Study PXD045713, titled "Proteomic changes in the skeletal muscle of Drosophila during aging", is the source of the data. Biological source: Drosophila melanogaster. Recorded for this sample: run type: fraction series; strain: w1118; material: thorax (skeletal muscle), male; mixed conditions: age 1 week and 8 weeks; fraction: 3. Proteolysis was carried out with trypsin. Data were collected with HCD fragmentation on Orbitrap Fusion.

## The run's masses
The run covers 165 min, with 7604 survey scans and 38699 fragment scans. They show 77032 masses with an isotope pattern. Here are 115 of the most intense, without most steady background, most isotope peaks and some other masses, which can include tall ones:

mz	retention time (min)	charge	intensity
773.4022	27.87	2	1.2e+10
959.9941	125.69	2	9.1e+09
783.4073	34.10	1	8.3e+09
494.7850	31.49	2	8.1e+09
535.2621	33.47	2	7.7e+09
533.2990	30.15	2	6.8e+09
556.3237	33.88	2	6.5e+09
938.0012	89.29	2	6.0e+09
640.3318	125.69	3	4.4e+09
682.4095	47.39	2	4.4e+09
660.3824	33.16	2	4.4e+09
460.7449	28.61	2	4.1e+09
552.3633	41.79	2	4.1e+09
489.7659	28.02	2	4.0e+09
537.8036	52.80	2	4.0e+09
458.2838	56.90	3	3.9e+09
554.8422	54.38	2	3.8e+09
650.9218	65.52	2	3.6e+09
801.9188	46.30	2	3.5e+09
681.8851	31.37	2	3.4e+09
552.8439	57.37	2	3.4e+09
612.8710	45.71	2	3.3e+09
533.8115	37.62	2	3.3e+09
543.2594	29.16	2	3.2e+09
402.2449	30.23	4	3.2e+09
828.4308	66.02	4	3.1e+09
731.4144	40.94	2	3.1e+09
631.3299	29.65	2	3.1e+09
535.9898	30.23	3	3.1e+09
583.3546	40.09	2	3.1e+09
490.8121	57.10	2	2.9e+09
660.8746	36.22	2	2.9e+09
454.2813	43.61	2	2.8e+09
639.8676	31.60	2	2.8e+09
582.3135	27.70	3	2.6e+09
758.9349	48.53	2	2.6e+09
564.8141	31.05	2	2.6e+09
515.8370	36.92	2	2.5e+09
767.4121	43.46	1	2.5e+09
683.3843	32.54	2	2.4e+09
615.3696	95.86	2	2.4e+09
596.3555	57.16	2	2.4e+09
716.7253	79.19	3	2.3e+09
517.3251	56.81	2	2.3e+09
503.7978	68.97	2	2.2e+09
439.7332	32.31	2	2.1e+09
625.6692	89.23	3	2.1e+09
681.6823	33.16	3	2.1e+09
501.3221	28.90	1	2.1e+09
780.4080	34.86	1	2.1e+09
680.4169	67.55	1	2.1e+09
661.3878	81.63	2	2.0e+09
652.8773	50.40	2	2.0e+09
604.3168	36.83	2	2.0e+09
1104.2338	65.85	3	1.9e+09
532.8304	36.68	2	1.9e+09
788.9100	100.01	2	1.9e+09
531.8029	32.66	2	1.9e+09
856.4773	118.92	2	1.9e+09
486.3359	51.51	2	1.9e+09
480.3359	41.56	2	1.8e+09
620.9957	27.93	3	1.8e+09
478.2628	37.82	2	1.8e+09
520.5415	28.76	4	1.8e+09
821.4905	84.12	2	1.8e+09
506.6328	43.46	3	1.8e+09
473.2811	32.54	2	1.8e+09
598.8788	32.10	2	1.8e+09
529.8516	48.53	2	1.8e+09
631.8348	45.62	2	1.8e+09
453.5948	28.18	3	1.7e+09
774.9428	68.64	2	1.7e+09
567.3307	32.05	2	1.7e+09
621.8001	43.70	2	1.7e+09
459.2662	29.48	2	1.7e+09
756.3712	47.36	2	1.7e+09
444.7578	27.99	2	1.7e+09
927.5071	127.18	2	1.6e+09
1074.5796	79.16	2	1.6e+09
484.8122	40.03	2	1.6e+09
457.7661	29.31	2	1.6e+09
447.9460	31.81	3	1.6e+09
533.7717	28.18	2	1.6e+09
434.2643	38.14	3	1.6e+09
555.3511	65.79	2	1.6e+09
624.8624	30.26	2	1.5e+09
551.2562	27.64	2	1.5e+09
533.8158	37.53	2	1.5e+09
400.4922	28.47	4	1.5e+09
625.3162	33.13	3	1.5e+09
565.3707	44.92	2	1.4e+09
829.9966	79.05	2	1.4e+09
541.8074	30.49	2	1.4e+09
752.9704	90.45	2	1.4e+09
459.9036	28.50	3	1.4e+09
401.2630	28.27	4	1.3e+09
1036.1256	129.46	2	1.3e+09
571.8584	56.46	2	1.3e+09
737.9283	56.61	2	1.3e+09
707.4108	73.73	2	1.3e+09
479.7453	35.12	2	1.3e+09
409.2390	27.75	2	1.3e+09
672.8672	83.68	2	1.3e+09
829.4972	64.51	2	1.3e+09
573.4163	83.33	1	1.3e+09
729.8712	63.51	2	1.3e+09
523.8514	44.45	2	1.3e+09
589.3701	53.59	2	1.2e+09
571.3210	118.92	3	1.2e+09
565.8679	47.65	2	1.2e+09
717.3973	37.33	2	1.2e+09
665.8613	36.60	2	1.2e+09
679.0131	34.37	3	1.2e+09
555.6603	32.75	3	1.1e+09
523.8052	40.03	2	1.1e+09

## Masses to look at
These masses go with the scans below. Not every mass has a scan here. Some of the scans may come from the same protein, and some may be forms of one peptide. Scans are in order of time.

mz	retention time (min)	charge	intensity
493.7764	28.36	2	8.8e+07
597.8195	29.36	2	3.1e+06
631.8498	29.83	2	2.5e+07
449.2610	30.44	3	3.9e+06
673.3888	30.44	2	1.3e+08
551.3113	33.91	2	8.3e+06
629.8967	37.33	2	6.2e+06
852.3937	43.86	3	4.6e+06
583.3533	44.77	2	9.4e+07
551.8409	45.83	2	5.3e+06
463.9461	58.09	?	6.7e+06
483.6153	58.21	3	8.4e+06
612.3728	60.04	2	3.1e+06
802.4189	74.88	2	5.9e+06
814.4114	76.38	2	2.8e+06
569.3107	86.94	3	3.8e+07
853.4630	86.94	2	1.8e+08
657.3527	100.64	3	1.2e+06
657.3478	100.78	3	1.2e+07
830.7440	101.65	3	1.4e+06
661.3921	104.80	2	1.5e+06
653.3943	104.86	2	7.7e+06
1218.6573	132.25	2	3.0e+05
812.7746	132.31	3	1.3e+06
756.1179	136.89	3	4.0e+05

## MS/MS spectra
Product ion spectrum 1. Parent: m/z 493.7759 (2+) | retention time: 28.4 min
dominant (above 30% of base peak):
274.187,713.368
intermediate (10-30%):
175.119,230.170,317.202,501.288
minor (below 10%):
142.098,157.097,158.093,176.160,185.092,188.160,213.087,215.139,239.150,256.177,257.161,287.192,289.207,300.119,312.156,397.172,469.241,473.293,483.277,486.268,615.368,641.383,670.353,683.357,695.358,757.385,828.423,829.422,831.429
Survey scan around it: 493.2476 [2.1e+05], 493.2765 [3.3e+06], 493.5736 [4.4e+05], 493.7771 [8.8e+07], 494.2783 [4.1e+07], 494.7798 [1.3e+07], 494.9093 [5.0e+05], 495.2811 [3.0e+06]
Identified fragments: y1 = 175.12 | y2 = 274.19 | y4 = 486.27 | y6 = 670.35 | b1 = 317.20 | b3 = 501.29 | b5 = 713.37 | y1-NH3 = 158.09 | y2-H2O = 256.18 | y2-NH3 = 257.16 | y4-NH3 = 469.24 | b3-H2O = 483.28 | b5-H2O = 695.36 | a1 = 289.21 | a3 = 473.29 | internal PS-CO = 157.10 | internal PS = 185.09 | internal PD = 213.09 | internal SPD = 300.12 | internal PDV = 312.16 | internal PSPD = 397.17 | cleaved tag = 230.17
Best hit: (tmt)-SPSPDVR
Posterior probability: 95%
Protein: Unc-112-related protein (Fit1, Q9VZI3)

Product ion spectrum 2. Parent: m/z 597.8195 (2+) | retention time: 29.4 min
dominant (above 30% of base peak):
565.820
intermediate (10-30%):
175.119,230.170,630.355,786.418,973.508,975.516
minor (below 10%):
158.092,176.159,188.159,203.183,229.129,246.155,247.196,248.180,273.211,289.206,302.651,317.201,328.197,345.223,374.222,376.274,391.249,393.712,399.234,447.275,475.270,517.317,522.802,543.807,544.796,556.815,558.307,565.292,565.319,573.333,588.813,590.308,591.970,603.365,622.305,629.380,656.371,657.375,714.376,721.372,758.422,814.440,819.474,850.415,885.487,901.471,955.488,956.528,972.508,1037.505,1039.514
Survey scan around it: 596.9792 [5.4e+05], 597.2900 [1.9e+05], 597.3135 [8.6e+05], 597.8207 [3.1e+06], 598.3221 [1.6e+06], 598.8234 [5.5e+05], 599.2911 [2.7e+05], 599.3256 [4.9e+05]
Identified fragments: y1 = 175.12 | y2 = 246.16 | y3 = 345.22 | y5 = 573.33 | b1 = 317.20 | b2 = 374.22 | b3 = 475.27 | b4 = 622.31 | b5 = 721.37 | b6 = 850.42 | y1-NH3 = 158.09 | y2-NH3 = 229.13 | y3-NH3 = 328.20 | y6-CH4SO = 656.37 | y8-CH4SO = 814.44 | b4-CH4SO = 558.31 | b5-CH4SO = 657.38 | b6-CH4SO = 786.42 | b7-CH4SO = 885.49 | b8-CH4SO = 956.53 | a1 = 289.21 | a3 = 447.28 | p-CH4SO^2 = 565.82 | p-H2O^2 = 588.81 | cleaved tag = 230.17
Best hit: (tmt)-SGTM(ox)VEVAR
Posterior probability: 99%
Protein: GH08048p (Dmel\CG1774, Q9V9W4)

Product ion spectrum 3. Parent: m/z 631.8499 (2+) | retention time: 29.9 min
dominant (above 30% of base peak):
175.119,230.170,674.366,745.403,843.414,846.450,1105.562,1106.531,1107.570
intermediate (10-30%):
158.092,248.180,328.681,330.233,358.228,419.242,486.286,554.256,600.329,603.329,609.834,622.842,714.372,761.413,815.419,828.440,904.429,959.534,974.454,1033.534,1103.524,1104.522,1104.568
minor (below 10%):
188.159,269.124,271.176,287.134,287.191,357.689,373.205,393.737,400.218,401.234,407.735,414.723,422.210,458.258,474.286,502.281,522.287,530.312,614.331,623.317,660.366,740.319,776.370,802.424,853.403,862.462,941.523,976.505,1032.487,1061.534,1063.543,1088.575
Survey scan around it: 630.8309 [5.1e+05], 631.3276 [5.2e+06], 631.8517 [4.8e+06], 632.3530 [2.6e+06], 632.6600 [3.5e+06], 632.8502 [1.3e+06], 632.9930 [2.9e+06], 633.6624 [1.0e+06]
Identified fragments: y1 = 175.12 | y6 = 660.37 | y7 = 761.41 | y8 = 862.46 | y9 = 976.51 | b1 = 287.19 | b2 = 401.23 | b3 = 502.28 | b4 = 603.33 | b5 = 674.37 | b6 = 745.40 | b7 = 846.45 | b8 = 959.53 | b9 = 1088.58 | y1-NH3 = 158.09 | y2-NH3 = 287.13 | y3-NH3 = 400.22 | b7-H2O = 828.44 | b8-H2O = 941.52 | a3 = 474.29 | p-H2O^2 = 622.84 | cleaved tag = 230.17
Best hit: (tmt)-GNTTAATLER
Posterior probability: 99%
Protein: Pseudouridylate synthase 1 homolog (CG4159-RB, H1UUC7)
Likely also present: (tmt)-QQNNEMLR/2 at m/z 631.33, with y3 = 419.24 | b2 = 486.29 | b3 = 600.33 | b4 = 714.37 | y6 = 776.37 | b5 = 843.41 | y7 = 904.43 | b6 = 974.45

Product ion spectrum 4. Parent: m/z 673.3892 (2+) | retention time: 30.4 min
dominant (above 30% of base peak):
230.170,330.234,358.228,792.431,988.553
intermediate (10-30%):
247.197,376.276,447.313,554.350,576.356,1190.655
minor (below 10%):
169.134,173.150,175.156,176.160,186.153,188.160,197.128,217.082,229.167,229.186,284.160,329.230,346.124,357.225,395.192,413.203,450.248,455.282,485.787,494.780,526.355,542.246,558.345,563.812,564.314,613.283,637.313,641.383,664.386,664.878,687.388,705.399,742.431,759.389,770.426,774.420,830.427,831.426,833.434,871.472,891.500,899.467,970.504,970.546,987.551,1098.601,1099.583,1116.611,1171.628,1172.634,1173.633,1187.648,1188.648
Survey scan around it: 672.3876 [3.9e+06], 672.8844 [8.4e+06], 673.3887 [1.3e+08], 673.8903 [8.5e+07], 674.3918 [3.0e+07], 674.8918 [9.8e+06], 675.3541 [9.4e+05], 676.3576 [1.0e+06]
Identified fragments: y1 = 376.28 | y2 = 447.31 | y3 = 576.36 | y4 = 705.40 | y5 = 792.43 | y6 = 891.50 | y7 = 988.55 | y7^2 = 494.78 | b1 = 358.23 | b2 = 455.28 | b3 = 554.35 | b4 = 641.38 | b5 = 770.43 | b6 = 899.47 | b7 = 970.50 | y3-H2O = 558.35 | y4-H2O = 687.39 | y5-H2O = 774.42 | y7-H2O = 970.55 | a1 = 330.23 | a3 = 526.36 | a5 = 742.43 | a6 = 871.47 | p-H2O^2 = 664.39 | p-NH3^2 = 664.88 | internal PV-CO = 169.13 | internal PV = 197.13 | internal SE = 217.08 | internal PVS = 284.16 | internal SEE = 346.12 | internal PVSE = 413.20 | internal PVSEE = 542.25 | internal PVSEEA = 613.28 | cleaved tag = 230.17
Best hit: (tmt)-QPVSEEAK(tmt)
Posterior probability: 99%
Protein: Nidogen (Ndg, A1Z877)

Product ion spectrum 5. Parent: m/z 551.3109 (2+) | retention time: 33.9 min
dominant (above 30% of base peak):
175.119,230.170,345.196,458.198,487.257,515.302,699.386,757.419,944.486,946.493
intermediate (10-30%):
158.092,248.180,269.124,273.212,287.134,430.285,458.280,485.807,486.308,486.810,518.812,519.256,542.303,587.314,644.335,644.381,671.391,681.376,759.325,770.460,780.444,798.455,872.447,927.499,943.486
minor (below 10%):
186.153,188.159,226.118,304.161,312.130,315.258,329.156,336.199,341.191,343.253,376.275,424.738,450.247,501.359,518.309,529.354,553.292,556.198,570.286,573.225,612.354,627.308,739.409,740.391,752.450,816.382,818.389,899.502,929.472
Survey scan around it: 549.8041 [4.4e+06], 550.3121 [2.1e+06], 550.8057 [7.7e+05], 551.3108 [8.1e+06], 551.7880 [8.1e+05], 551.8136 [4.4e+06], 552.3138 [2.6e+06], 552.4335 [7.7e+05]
Identified fragments: y1 = 175.12 | y2 = 304.16 | y5 = 587.31 | y6 = 644.34 | y7 = 757.42 | b1 = 345.20 | b2 = 458.28 | b3 = 515.30 | b4 = 612.35 | b5 = 699.39 | b6 = 798.46 | b7 = 927.50 | y1-NH3 = 158.09 | y2-NH3 = 287.13 | y5-NH3 = 570.29 | y6-NH3 = 627.31 | y7-H2O = 739.41 | y7-NH3 = 740.39 | b5-H2O = 681.38 | b6-H2O = 780.44 | a2 = 430.29 | a5 = 671.39 | a6 = 770.46 | a7 = 899.50 | p-H2O^2 = 542.30 | cleaved tag = 230.17
Best hit: (tmt)-DLGPSVER
Posterior probability: 90%
Protein: RH02355p (CG31037, Q6NNE1)

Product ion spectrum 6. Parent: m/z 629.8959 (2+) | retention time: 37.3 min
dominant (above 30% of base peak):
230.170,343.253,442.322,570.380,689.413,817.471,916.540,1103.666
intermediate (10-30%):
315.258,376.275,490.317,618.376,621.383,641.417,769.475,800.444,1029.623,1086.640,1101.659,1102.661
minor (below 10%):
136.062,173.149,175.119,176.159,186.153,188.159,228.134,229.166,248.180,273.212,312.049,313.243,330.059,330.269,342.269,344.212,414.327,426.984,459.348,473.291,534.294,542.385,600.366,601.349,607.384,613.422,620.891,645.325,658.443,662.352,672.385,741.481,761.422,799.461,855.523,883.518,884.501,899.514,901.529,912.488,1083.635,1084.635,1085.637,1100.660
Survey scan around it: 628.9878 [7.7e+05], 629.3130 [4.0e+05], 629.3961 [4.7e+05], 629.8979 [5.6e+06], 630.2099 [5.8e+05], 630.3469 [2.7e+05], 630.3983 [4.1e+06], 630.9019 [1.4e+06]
Identified fragments: y1 = 376.28 | y2 = 490.32 | y3 = 618.38 | y4 = 689.41 | y5 = 817.47 | y6 = 916.54 | b1 = 343.25 | b2 = 442.32 | b3 = 570.38 | b4 = 641.42 | b5 = 769.48 | b6 = 883.52 | y2-NH3 = 473.29 | y3-H2O = 600.37 | y3-NH3 = 601.35 | y4-NH3 = 672.39 | y5-NH3 = 800.44 | y6-NH3 = 899.51 | a1 = 315.26 | a2 = 414.33 | a3 = 542.39 | a4 = 613.42 | a5 = 741.48 | a6 = 855.52 | p-H2O^2 = 620.89 | p-NH3^2 = 621.38 | internal VQ = 228.13 | cleaved tag = 230.17
Best hit: (tmt)-LVQAQNK(tmt)
Posterior probability: 99%
Protein: Large ribosomal subunit protein mL40 (mRpL40, Q9VGP7)

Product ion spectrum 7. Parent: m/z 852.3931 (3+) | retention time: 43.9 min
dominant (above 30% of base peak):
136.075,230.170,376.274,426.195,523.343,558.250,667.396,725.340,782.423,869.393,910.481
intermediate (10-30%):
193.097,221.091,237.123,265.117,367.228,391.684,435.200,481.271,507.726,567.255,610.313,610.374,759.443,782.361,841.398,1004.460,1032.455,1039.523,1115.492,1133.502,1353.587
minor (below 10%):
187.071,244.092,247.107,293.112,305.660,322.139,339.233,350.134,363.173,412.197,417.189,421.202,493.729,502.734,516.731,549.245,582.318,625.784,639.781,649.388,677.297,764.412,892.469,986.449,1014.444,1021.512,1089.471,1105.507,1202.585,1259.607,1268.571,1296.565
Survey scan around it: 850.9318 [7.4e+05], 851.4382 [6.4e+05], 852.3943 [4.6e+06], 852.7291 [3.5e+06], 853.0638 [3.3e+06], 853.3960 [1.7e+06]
Identified fragments: y1 = 376.27 | y2 = 523.34 | y3 = 610.37 | y4 = 667.40 | y5 = 782.42 | y7 = 910.48 | y8 = 1039.52 | y9 = 1202.59 | y10 = 1259.61 | b1 = 367.23 | b2 = 481.27 | b3 = 610.31 | b3^2 = 305.66 | b4 = 725.34 | b4^2 = 363.17 | b5 = 782.36 | b5^2 = 391.68 | b6 = 869.39 | b6^2 = 435.20 | b7 = 1032.46 | b7^2 = 516.73 | b8 = 1133.50 | b8^2 = 567.26 | b9 = 1296.57 | b10 = 1353.59 | b10^2 = 677.30 | y4-H2O = 649.39 | y5-H2O = 764.41 | y7-H2O = 892.47 | y8-H2O = 1021.51 | b6-H2O^2 = 426.20 | b7-H2O = 1014.44 | b7-H2O^2 = 507.73 | b8-H2O = 1115.49 | b8-H2O^2 = 558.25 | b9-H2O^2 = 639.78 | a1 = 339.23 | a3 = 582.32 | a6 = 841.40 | a7 = 1004.46 | a8 = 1105.51 | a9 = 1268.57 | internal EG = 187.07 | internal YG-CO = 193.10 | internal YG = 221.09 | internal YT-CO = 237.12 | internal NE = 244.09 | internal YT-H2O = 247.11 | internal YT = 265.12 | internal YE = 293.11 | internal TYG = 322.14 | internal GYE = 350.13 | immonium Y = 136.08 | cleaved tag = 230.17
Best hit: (tmt)-HNEDGSYTYGYEGADGSFK(tmt)
Posterior probability: 99%
Protein: Cuticular protein 97Ea, isoform A (Cpr97Ea, Q9VB82)

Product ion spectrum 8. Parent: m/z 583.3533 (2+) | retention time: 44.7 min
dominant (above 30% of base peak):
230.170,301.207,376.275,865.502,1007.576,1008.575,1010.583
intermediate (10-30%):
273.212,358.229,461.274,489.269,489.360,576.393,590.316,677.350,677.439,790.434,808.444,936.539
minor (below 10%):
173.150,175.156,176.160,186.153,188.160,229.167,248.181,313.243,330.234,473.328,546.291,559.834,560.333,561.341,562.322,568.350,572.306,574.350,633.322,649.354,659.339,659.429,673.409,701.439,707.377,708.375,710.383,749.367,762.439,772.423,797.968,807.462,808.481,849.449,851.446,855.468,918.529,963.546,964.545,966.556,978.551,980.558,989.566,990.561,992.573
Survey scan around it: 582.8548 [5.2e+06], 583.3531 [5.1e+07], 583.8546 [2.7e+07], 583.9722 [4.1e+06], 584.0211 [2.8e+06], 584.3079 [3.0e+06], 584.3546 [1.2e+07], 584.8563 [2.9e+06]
Identified fragments: y1 = 376.28 | y2 = 489.36 | y3 = 576.39 | y4 = 677.44 | y5 = 808.48 | y6 = 865.50 | b1 = 301.21 | b2 = 358.23 | b3 = 489.27 | b4 = 590.32 | b5 = 677.35 | b6 = 790.43 | y4-H2O = 659.43 | b4-H2O = 572.31 | b5-H2O = 659.34 | b6-H2O = 772.42 | a1 = 273.21 | a2 = 330.23 | a3 = 461.27 | a4 = 562.32 | a5 = 649.35 | a6 = 762.44 | p-H2O^2 = 574.35 | cleaved tag = 230.17
Best hit: (tmt)-AGMTSLK(tmt)
Posterior probability: 99%
Protein: Chaperonin containing TCP1 subunit 6 (CCT6, Q9VXQ5)

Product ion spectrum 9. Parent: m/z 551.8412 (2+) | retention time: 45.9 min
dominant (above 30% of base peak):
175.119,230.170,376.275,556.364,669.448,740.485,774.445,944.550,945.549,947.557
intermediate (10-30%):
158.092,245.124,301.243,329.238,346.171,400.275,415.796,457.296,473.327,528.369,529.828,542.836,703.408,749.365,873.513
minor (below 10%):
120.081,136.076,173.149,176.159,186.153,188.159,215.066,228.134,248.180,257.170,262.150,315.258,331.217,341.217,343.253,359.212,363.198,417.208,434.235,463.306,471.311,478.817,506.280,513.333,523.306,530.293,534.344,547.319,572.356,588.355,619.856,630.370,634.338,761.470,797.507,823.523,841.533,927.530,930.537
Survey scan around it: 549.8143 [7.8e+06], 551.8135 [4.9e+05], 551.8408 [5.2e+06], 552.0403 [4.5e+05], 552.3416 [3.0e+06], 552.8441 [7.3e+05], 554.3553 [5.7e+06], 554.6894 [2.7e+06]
Identified fragments: y1 = 175.12 | y2 = 262.15 | y3 = 363.20 | y4 = 434.24 | y5 = 547.32 | y7 = 703.41 | y8 = 774.45 | b1 = 329.24 | b2 = 400.28 | b3 = 457.30 | b4 = 556.36 | b5 = 669.45 | b6 = 740.49 | b7 = 841.53 | y1-NH3 = 158.09 | y2-NH3 = 245.12 | y3-NH3 = 346.17 | y4-NH3 = 417.21 | y5-NH3 = 530.29 | b7-H2O = 823.52 | a1 = 301.24 | a4 = 528.37 | p-H2O^2 = 542.84 | internal AGV = 228.13 | internal AGVL = 341.22 | cleaved tag = 230.17
Best hit: (tmt)-VAGVLATSR
Posterior probability: 99%
Protein: Uncharacterized protein, isoform A (Dmel\CG7115, Q9XZ28)

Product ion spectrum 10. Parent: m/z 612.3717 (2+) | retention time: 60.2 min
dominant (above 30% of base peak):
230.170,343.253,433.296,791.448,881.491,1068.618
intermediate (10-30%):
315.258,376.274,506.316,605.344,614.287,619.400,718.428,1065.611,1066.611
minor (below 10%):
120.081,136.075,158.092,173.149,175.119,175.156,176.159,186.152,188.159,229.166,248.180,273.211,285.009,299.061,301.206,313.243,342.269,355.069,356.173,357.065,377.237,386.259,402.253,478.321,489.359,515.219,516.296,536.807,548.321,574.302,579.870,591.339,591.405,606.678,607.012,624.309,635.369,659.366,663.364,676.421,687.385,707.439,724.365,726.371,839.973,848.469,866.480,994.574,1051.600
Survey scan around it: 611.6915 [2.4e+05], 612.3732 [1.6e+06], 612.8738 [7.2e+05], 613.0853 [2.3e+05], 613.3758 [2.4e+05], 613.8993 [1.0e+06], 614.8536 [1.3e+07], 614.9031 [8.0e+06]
Identified fragments: y1 = 376.27 | y2 = 433.30 | y3 = 548.32 | y4 = 605.34 | y5 = 718.43 | y6 = 881.49 | b1 = 343.25 | b2 = 506.32 | b3 = 619.40 | b4 = 676.42 | b5 = 791.45 | b6 = 848.47 | a1 = 315.26 | a2 = 478.32 | a3 = 591.41 | immonium Y = 136.08 | cleaved tag = 230.17
Best hit: (tmt)-IYLGDGK(tmt)
Posterior probability: 50%
Runners-up: (tmt)-LYLGDGK(tmt), 50%
Protein: GIGYF family protein Gyf (Gyf, Q7KQM6)

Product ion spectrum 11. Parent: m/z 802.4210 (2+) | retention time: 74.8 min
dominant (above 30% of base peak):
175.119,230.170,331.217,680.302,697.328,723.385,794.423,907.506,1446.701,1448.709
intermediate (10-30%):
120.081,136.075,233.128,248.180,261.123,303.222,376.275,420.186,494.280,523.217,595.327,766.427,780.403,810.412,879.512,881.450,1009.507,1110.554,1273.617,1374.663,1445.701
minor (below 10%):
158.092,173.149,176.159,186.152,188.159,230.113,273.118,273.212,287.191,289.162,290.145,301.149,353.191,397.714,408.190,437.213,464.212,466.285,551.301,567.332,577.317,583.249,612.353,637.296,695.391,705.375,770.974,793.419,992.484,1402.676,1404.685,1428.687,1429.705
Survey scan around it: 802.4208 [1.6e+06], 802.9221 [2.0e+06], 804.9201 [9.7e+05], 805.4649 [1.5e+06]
Identified fragments: y1 = 175.12 | y2 = 290.15 | y3 = 437.21 | y5 = 697.33 | y6 = 810.41 | y7 = 881.45 | y8 = 1009.51 | y9 = 1110.55 | y10 = 1273.62 | b1 = 331.22 | b2 = 494.28 | b3 = 595.33 | b4 = 723.39 | b5 = 794.42 | b6 = 907.51 | b10 = 1429.71 | y1-NH3 = 158.09 | y2-NH3 = 273.12 | y3-NH3 = 420.19 | y4-NH3 = 583.25 | y5-NH3 = 680.30 | y8-NH3 = 992.48 | b3-H2O = 577.32 | b4-H2O = 705.38 | a1 = 303.22 | a2 = 466.29 | a3 = 567.33 | a4 = 695.39 | a5 = 766.43 | a6 = 879.51 | p-H2O^2 = 793.42 | internal TQ = 230.11 | internal PY-CO = 233.13 | internal PY = 261.12 | internal TQA = 301.15 | internal PYF = 408.19 | internal YTQA = 464.21 | internal PYFD = 523.22 | immonium F = 120.08 | immonium Y = 136.08 | cleaved tag = 230.17
Best hit: (tmt)-TYTQALPYFDR
Posterior probability: 99%
Protein: Complex I-49kD (ND-49, Q9V4E0)

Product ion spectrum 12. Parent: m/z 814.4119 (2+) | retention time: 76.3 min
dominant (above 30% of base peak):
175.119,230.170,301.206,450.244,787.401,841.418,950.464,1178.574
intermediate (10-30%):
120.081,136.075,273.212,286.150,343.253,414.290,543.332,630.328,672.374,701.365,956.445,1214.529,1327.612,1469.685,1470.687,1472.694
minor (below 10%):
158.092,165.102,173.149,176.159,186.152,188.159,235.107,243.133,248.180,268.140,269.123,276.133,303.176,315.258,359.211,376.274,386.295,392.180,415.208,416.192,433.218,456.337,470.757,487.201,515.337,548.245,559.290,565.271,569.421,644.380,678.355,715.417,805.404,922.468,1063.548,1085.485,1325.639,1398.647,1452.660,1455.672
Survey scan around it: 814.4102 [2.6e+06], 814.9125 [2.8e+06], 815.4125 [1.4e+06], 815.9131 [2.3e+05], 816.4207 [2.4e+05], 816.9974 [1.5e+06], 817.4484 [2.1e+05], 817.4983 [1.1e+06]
Identified fragments: y1 = 175.12 | y2 = 303.18 | y3 = 450.24 | y4 = 565.27 | y5 = 678.36 | y6 = 841.42 | y7 = 956.45 | y8 = 1085.49 | y9 = 1214.53 | y10 = 1327.61 | b1 = 301.21 | b2 = 414.29 | b3 = 543.33 | b4 = 672.37 | b5 = 787.40 | b6 = 950.46 | b7 = 1063.55 | b8 = 1178.57 | b9 = 1325.64 | y1-NH3 = 158.09 | y2-NH3 = 286.15 | y3-NH3 = 433.22 | y4-NH3 = 548.25 | a1 = 273.21 | a2 = 386.30 | a3 = 515.34 | a4 = 644.38 | a6 = 922.47 | p-H2O^2 = 805.40 | internal LE = 243.13 | internal FQ = 276.13 | internal DYL = 392.18 | internal LEED = 487.20 | immonium F = 120.08 | immonium Y = 136.08 | cleaved tag = 230.17
Best hit: (tmt)-ALEEDYLDFQR
Posterior probability: 99%
Protein: Septin-2 (Septin2, P54359)

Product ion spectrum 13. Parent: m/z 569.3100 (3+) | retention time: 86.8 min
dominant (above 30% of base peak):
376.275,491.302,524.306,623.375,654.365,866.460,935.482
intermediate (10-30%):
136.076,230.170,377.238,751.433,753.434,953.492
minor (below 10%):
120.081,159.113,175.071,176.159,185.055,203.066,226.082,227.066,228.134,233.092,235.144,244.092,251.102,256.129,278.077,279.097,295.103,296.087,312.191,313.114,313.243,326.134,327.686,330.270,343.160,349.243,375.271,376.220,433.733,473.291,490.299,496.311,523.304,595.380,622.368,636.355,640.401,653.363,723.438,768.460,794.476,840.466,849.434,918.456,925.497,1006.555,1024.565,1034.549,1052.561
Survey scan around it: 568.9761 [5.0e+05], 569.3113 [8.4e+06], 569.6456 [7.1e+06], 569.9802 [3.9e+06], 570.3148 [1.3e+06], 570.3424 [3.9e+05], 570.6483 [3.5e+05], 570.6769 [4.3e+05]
Identified fragments: y1 = 376.28 | y2 = 491.30 | y3 = 654.37 | y3^2 = 327.69 | y4 = 753.43 | y5 = 840.47 | b1 = 377.24 | b2 = 524.31 | b3 = 623.38 | b4 = 751.43 | b5 = 866.46 | b6 = 953.49 | b7 = 1052.56 | y2-H2O = 473.29 | y3-H2O = 636.36 | b5-NH3 = 849.43 | b6-H2O = 935.48 | b7-H2O = 1034.55 | a1 = 349.24 | a2 = 496.31 | a3 = 595.38 | a4 = 723.44 | a6 = 925.50 | a7 = 1024.57 | internal DS-CO = 175.07 | internal DS-H2O = 185.06 | internal DS = 203.07 | internal VQ = 228.13 | internal QD = 244.09 | internal YD-CO = 251.10 | internal YD = 279.10 | internal VQD = 343.16 | immonium F = 120.08 | immonium Y = 136.08 | cleaved tag = 230.17
Best hit: (tmt)-FFVQDSVYDK(tmt)
Posterior probability: 99%
Protein: Succinate-semialdehyde dehydrogenase (Ssadh, Q9VBP6)

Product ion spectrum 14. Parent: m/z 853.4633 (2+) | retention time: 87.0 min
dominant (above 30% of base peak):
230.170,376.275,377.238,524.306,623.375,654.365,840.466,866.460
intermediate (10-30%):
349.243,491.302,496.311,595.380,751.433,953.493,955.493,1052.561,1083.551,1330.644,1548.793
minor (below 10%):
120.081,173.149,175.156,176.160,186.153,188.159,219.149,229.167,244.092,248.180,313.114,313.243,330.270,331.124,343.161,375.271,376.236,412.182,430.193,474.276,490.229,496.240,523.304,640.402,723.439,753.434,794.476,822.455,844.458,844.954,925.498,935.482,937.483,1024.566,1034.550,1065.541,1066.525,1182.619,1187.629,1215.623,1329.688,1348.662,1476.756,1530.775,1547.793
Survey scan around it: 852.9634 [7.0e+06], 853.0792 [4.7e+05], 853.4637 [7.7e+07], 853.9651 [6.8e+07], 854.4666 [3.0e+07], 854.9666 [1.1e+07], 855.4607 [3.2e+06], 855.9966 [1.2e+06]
The same neutral mass as scan 13, in a different charge state and at about the same time. Shared peaks include that scan's b5, b6, b7, y1, y2, y3, y4 and y5.
Identified fragments: y1 = 376.28 | y2 = 491.30 | y3 = 654.37 | y4 = 753.43 | y5 = 840.47 | y6 = 955.49 | y7 = 1083.55 | y8 = 1182.62 | y9 = 1329.69 | b1 = 377.24 | b2 = 524.31 | b3 = 623.38 | b4 = 751.43 | b5 = 866.46 | b6 = 953.49 | b7 = 1052.56 | b8 = 1215.62 | b9 = 1330.64 | y2-NH3 = 474.28 | y5-H2O = 822.46 | y6-H2O = 937.48 | y7-H2O = 1065.54 | y7-NH3 = 1066.53 | b6-H2O = 935.48 | b7-H2O = 1034.55 | a1 = 349.24 | a2 = 496.31 | a3 = 595.38 | a4 = 723.44 | a6 = 925.50 | a7 = 1024.57 | a8 = 1187.63 | p-H2O^2 = 844.46 | p-NH3^2 = 844.95 | internal QD = 244.09 | internal QDS-H2O = 313.11 | internal QDS = 331.12 | internal VQD = 343.16 | internal VQDS = 430.19 | internal FVQD = 490.23 | immonium F = 120.08 | cleaved tag = 230.17
Best hit: (tmt)-FFVQDSVYDK(tmt)
Posterior probability: 99%
Protein: Succinate-semialdehyde dehydrogenase (Ssadh, Q9VBP6)

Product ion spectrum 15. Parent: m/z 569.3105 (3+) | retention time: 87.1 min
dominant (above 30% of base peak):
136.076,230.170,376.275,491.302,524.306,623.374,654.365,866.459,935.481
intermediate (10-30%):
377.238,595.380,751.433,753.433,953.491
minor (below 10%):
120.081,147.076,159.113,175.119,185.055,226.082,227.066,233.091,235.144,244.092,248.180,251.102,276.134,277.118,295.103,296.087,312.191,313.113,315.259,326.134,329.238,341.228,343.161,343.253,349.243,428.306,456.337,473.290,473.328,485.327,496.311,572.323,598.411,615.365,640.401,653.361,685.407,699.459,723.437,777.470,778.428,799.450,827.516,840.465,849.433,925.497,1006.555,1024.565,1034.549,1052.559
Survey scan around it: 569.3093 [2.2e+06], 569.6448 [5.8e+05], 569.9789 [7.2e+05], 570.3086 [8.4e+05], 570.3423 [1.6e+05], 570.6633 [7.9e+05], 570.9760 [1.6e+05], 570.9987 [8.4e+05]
Same precursor as scan 13 and at about the same time. Recurring here: scan 13's b5, b6, b7, y1, y2, y3, y4 and y5.
Identified fragments: y1 = 376.28 | y2 = 491.30 | y3 = 654.37 | y4 = 753.43 | y5 = 840.47 | b1 = 377.24 | b2 = 524.31 | b3 = 623.37 | b4 = 751.43 | b5 = 866.46 | b6 = 953.49 | b7 = 1052.56 | y2-H2O = 473.29 | b5-NH3 = 849.43 | b6-H2O = 935.48 | b7-H2O = 1034.55 | a1 = 349.24 | a2 = 496.31 | a3 = 595.38 | a4 = 723.44 | a6 = 925.50 | a7 = 1024.57 | internal QD = 244.09 | internal VQD = 343.16 | immonium F = 120.08 | immonium Y = 136.08 | cleaved tag = 230.17
Best hit: (tmt)-FFVQDSVYDK(tmt)
Posterior probability: 99%
Protein: Succinate-semialdehyde dehydrogenase (Ssadh, Q9VBP6)

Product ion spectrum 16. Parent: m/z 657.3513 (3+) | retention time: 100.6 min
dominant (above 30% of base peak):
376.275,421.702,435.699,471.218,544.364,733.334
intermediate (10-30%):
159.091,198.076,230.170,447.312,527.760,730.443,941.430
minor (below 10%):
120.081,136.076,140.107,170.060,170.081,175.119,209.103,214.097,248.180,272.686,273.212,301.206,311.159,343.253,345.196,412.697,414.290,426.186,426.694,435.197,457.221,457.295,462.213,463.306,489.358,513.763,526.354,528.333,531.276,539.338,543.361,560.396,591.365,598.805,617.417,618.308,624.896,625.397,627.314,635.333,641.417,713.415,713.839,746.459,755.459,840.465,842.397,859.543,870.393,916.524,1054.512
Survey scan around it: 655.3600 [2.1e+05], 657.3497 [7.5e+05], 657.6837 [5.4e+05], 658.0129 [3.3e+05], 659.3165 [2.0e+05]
Identified fragments: y1 = 376.28 | y2 = 447.31 | y3 = 544.36 | y3^2 = 272.69 | y4 = 730.44 | y5 = 916.52 | b1 = 345.20 | b2 = 531.28 | b3 = 618.31 | b4 = 733.33 | b5 = 870.39 | b5^2 = 435.70 | b6 = 941.43 | b6^2 = 471.22 | b7 = 1054.51 | b7^2 = 527.76 | b9^2 = 713.84 | y3-H2O = 526.35 | y4-NH3 = 713.42 | b5-H2O^2 = 426.69 | b6-H2O^2 = 462.21 | a5 = 842.40 | internal HA = 209.10 | immonium W = 159.09 | cleaved tag = 230.17
Best hit: (tmt)-DWSDHALWWPAK(tmt)
Posterior probability: 99%
Protein: Unc-112-related protein (Fit1, Q9VZI3)

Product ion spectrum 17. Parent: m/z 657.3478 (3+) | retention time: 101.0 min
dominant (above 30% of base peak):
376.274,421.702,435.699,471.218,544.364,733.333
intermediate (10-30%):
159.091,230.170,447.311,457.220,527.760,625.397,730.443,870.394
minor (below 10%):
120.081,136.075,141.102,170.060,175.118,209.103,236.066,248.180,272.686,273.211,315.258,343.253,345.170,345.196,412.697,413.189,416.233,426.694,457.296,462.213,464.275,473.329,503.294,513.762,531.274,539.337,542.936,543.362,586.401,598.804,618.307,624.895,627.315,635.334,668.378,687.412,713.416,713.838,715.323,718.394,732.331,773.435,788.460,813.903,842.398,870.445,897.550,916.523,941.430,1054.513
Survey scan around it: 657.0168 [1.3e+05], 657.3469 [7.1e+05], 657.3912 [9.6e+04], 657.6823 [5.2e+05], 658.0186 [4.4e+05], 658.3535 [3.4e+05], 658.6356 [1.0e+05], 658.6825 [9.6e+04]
Same precursor as scan 16 and at about the same time. Shared peaks include scan 16's b7^2, b9^2, y1, y2, y3, y3^2, y4 and y5.
Identified fragments: y1 = 376.27 | y2 = 447.31 | y3 = 544.36 | y3^2 = 272.69 | y4 = 730.44 | y5 = 916.52 | b1 = 345.20 | b2 = 531.27 | b3 = 618.31 | b4 = 733.33 | b5 = 870.39 | b5^2 = 435.70 | b6 = 941.43 | b6^2 = 471.22 | b7 = 1054.51 | b7^2 = 527.76 | b9^2 = 713.84 | y4-NH3 = 713.42 | b4-H2O = 715.32 | b5-H2O^2 = 426.69 | b6-H2O^2 = 462.21 | a5 = 842.40 | internal HA = 209.10 | immonium W = 159.09 | cleaved tag = 230.17
Best hit: (tmt)-DWSDHALWWPAK(tmt)
Posterior probability: 99%
Protein: Unc-112-related protein (Fit1, Q9VZI3)

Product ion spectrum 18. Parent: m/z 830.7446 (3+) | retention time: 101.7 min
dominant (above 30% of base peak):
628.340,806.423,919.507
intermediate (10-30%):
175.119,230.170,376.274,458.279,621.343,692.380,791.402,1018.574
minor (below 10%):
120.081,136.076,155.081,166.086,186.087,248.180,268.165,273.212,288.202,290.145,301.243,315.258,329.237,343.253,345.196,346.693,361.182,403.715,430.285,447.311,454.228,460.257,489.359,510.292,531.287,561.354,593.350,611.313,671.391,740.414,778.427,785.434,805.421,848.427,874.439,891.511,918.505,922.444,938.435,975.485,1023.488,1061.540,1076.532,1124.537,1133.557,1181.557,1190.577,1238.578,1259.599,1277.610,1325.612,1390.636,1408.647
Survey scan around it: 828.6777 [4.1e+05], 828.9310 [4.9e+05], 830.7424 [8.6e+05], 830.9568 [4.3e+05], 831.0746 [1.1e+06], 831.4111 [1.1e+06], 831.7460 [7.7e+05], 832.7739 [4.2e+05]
Identified fragments: y1 = 175.12 | y2 = 290.15 | y3 = 361.18 | y5 = 531.29 | y6 = 628.34 | y7 = 791.40 | y8 = 922.44 | y9 = 1023.49 | y10 = 1124.54 | y11 = 1181.56 | y12 = 1238.58 | y13 = 1325.61 | b1 = 345.20 | b2 = 458.28 | b3 = 621.34 | b4 = 692.38 | b5 = 806.42 | b6 = 919.51 | b7 = 1018.57 | y6-NH3 = 611.31 | y14-CH4SO = 1408.65 | a2 = 430.29 | a3 = 593.35 | a5 = 778.43 | a6 = 891.51 | internal PG = 155.08 | internal AN = 186.09 | internal PGI = 268.17 | internal PGIAD = 454.23 | immonium Y = 136.08 | cleaved tag = 230.17
Best hit: (tmt)-DLYANIVM(ox)SGGTTMYPGIADR
Posterior probability: 99%
Protein: Actin-87E (Act87E, P10981) (or a close relative)

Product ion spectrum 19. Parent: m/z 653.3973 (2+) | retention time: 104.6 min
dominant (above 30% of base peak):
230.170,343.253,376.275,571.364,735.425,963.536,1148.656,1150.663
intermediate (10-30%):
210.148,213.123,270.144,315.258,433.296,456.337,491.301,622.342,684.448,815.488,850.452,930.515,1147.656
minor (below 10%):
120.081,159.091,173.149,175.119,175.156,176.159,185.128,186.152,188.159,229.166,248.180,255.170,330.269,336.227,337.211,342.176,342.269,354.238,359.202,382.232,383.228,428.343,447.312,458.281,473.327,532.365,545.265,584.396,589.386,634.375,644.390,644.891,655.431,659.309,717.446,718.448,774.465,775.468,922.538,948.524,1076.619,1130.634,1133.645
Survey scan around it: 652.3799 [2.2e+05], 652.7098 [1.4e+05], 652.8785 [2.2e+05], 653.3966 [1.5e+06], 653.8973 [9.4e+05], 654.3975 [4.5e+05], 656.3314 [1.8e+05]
Identified fragments: y1 = 376.28 | y2 = 491.30 | y3 = 622.34 | y4 = 735.43 | y5 = 850.45 | y6 = 963.54 | b1 = 343.25 | b2 = 456.34 | b3 = 571.36 | b4 = 684.45 | b5 = 815.49 | b6 = 930.52 | a1 = 315.26 | a2 = 428.34 | p-H2O^2 = 644.39 | cleaved tag = 230.17 | p-H2O^2 iso1 = 644.89
Best hit: (tmt)-ILDLMDK(tmt)
Posterior probability: 99%
Protein: ATP-dependent RNA helicase me31b (me31B, P23128)

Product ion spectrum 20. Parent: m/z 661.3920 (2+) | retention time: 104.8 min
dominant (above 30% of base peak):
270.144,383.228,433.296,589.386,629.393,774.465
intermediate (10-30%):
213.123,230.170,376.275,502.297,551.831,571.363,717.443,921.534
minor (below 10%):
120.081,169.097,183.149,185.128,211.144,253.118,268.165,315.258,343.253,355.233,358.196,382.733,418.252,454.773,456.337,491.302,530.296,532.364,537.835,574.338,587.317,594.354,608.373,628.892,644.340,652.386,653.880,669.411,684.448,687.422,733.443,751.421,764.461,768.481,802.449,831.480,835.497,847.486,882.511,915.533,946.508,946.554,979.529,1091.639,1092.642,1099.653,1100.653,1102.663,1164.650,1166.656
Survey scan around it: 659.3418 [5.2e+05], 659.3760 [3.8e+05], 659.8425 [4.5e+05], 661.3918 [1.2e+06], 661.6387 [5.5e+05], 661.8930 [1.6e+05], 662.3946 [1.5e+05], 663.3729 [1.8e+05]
Relative to scan 19, this peptide measures about 15.99 Da heavier. The peaks in common include that scan's b1, b2, b3, b4, y1 and y2. Moved by the same mass: scan 19's b5 to 831.48, b6 to 946.51, y4 to 751.42, y6 to 979.53.
Identified fragments: y1 = 376.28 | y2 = 491.30 | y4 = 751.42 | y6 = 979.53 | b1 = 343.25 | b2 = 456.34 | b3 = 571.36 | b4 = 684.45 | b5 = 831.48 | b6 = 946.51 | y3-CH4SO = 574.34 | y4-CH4SO = 687.42 | y5-CH4SO = 802.45 | y6-CH4SO = 915.53 | b6-CH4SO = 882.51 | a1 = 315.26 | p-CH4SO^2 = 629.39 | p-H2O^2 = 652.39 | cleaved tag = 230.17
Best hit: (tmt)-ILDLM(ox)DK(tmt)
Posterior probability: 90%
Protein: ATP-dependent RNA helicase me31b (me31B, P23128)

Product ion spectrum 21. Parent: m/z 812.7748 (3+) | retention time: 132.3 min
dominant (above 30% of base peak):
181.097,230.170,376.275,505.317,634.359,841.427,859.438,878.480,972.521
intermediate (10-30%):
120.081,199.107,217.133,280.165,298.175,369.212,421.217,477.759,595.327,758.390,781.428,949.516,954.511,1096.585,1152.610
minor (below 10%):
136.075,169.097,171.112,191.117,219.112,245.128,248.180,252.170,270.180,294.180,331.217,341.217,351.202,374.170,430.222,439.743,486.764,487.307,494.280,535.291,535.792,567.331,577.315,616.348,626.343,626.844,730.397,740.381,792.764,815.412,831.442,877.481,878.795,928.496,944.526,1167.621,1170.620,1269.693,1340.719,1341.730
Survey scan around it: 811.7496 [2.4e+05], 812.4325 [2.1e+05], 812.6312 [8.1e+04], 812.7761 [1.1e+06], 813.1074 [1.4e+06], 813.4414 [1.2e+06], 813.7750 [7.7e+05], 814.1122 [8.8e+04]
Identified fragments: y1 = 376.28 | y2 = 505.32 | y3 = 634.36 | y4 = 781.43 | y5 = 878.48 | y5^2 = 439.74 | y6 = 949.52 | y7 = 1096.59 | y8 = 1167.62 | b1 = 331.22 | b2 = 494.28 | b3 = 595.33 | b4 = 758.39 | b5 = 859.44 | b6 = 972.52 | b8 = 1170.62 | b9 = 1269.69 | b10 = 1340.72 | y2-H2O = 487.31 | y3-H2O = 616.35 | b3-H2O = 577.32 | b4-H2O = 740.38 | b5-H2O = 841.43 | b6-H2O = 954.51 | b8-H2O = 1152.61 | a3 = 567.33 | a4 = 730.40 | a5 = 831.44 | a6 = 944.53 | internal AP = 169.10 | internal VA = 171.11 | internal PT-H2O = 181.10 | internal AF-CO = 191.12 | internal PT = 199.11 | internal PF-CO = 217.13 | internal AF = 219.11 | internal PF = 245.13 | internal PTV-H2O = 280.17 | internal PTV = 298.18 | internal PTVA = 369.21 | internal PFE = 374.17 | immonium F = 120.08 | immonium Y = 136.08 | cleaved tag = 230.17 | b10 iso1 = 1341.73
Best hit: (tmt)-TYTYTLPTVAFAPFEEK(tmt)
Posterior probability: 99%
Protein: Pseudouridylate synthase 1 homolog (CG4159-RB, H1UUC7)

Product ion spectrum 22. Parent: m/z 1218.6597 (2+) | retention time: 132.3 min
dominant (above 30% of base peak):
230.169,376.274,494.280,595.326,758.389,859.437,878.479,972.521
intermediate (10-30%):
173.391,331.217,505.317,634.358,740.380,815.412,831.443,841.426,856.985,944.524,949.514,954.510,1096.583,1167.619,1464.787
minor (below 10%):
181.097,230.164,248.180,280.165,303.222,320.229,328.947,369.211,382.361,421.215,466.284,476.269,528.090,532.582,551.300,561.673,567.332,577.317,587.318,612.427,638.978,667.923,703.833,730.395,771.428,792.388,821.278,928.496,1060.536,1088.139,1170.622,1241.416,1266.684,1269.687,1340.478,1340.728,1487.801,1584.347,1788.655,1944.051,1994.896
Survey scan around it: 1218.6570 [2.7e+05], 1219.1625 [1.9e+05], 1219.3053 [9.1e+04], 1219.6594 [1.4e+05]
Same neutral mass as scan 21, at another charge and at about the same time. Recurring here: scan 21's b10, y1, y2, y3, y5, y6, y7 and y8.
Identified fragments: y1 = 376.27 | y2 = 505.32 | y3 = 634.36 | y5 = 878.48 | y6 = 949.51 | y7 = 1096.58 | y8 = 1167.62 | y9 = 1266.68 | y11 = 1464.79 | b1 = 331.22 | b2 = 494.28 | b3 = 595.33 | b4 = 758.39 | b5 = 859.44 | b6 = 972.52 | b8 = 1170.62 | b9 = 1269.69 | b10 = 1340.73 | b11 = 1487.80 | y13-NH3^2 = 831.44 | b2-H2O = 476.27 | b3-H2O = 577.32 | b4-H2O = 740.38 | b5-H2O = 841.43 | b6-H2O = 954.51 | a1 = 303.22 | a2 = 466.28 | a3 = 567.33 | a4 = 730.40 | a6 = 944.52 | internal PTVA = 369.21 | internal PTVAFA = 587.32 | cleaved tag = 230.17
Best hit: (tmt)-TYTYTLPTVAFAPFEEK(tmt)
Posterior probability: 99%
Protein: Pseudouridylate synthase 1 homolog (CG4159-RB, H1UUC7)

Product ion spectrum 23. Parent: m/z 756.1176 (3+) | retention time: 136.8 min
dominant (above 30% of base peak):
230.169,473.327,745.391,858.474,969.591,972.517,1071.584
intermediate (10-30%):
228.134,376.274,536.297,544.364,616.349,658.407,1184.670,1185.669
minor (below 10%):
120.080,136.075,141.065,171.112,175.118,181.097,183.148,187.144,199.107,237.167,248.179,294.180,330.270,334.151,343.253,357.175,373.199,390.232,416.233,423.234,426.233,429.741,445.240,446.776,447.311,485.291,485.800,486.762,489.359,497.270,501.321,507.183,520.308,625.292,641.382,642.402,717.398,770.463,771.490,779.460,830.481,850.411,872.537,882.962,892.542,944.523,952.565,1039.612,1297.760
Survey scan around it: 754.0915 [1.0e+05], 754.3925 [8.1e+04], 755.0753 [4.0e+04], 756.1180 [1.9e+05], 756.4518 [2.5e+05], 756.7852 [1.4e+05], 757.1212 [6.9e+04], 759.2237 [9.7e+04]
Identified fragments: y1 = 376.27 | y2 = 473.33 | y2^2 = 237.17 | y3 = 544.36 | y4 = 658.41 | y5 = 771.49 | y6 = 872.54 | y7 = 969.59 | b1 = 343.25 | b3 = 501.32 | b4 = 616.35 | b5 = 745.39 | b6 = 858.47 | b7 = 972.52 | b8 = 1071.58 | b9 = 1184.67 | b10 = 1297.76 | y4-NH3 = 641.38 | y7-NH3 = 952.57 | a5 = 717.40 | a6 = 830.48 | a7 = 944.52 | internal PT-CO = 171.11 | internal PT-H2O = 181.10 | internal PT = 199.11 | internal LN = 228.13 | internal ELN = 357.18 | internal PTLN = 426.23 | internal PTLNA = 497.27 | cleaved tag = 230.17 | b9 iso1 = 1185.67
Best hit: (tmt)-LSADELNVLLPTLNAPK(tmt)
Posterior probability: 99%
Protein: SD16537p (rictor, Q7YU91)

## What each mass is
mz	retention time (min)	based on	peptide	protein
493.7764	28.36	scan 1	(tmt)-SPSPDVR	Fit1
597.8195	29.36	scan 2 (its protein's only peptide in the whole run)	(tmt)-SGTM(ox)VEVAR	GH08048p (Q9V9W4) (rests on one peptide)
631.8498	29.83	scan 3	(tmt)-GNTTAATLER	Pseudouridylate synthase 1 homolog (H1UUC7)
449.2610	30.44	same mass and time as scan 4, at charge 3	(tmt)-QPVSEEAK(tmt)	Ndg
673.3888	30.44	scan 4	(tmt)-QPVSEEAK(tmt)	Ndg
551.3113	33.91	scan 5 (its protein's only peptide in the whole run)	(tmt)-DLGPSVER	RH02355p (Q6NNE1) (rests on one peptide)
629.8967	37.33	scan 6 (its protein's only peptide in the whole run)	(tmt)-LVQAQNK(tmt)	mRpL40 (rests on one peptide)
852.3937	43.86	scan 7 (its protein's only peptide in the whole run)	(tmt)-HNEDGSYTYGYEGADGSFK(tmt)	Cpr97Ea (rests on one peptide)
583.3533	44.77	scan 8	(tmt)-AGMTSLK(tmt)	CCT6
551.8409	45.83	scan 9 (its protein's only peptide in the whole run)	(tmt)-VAGVLATSR	Uncharacterized protein, isoform A (Q9XZ28) (rests on one peptide)
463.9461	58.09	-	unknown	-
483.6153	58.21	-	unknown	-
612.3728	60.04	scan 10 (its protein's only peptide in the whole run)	(tmt)-IYLGDGK(tmt) (I or L uncertain)	Gyf (rests on one peptide)
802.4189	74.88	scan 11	(tmt)-TYTQALPYFDR	ND-49
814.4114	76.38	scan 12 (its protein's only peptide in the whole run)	(tmt)-ALEEDYLDFQR	Septin2 (rests on one peptide)
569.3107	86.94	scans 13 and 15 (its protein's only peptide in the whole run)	(tmt)-FFVQDSVYDK(tmt)	Ssadh (rests on one peptide)
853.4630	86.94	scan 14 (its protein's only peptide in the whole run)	(tmt)-FFVQDSVYDK(tmt)	Ssadh (rests on one peptide)
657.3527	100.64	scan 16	(tmt)-DWSDHALWWPAK(tmt)	Fit1
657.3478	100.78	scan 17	(tmt)-DWSDHALWWPAK(tmt)	Fit1
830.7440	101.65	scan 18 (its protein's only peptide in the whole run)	(tmt)-DLYANIVM(ox)SGGTTMYPGIADR	Act87E (or a close relative) (rests on one peptide)
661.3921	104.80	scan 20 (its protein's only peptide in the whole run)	(tmt)-ILDLM(ox)DK(tmt)	me31B (rests on one peptide)
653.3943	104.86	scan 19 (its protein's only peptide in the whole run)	(tmt)-ILDLMDK(tmt)	me31B (rests on one peptide)
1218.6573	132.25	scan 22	(tmt)-TYTYTLPTVAFAPFEEK(tmt)	Pseudouridylate synthase 1 homolog (H1UUC7)
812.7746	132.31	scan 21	(tmt)-TYTYTLPTVAFAPFEEK(tmt)	Pseudouridylate synthase 1 homolog (H1UUC7)
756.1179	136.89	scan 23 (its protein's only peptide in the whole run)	(tmt)-LSADELNVLLPTLNAPK(tmt)	rictor (rests on one peptide)

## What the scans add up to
- Scans 1, 16 and 17: 2 peptides of Unc-112-related protein (Fit1, Q9VZI3). These scans cover residues 47-58 and 249-255 of its 708 residues.
- Scans 3, 21 and 22: 2 peptides of Pseudouridylate synthase 1 homolog (CG4159-RB, H1UUC7). These scans cover residues 239-255 and 349-358 of its 467 residues.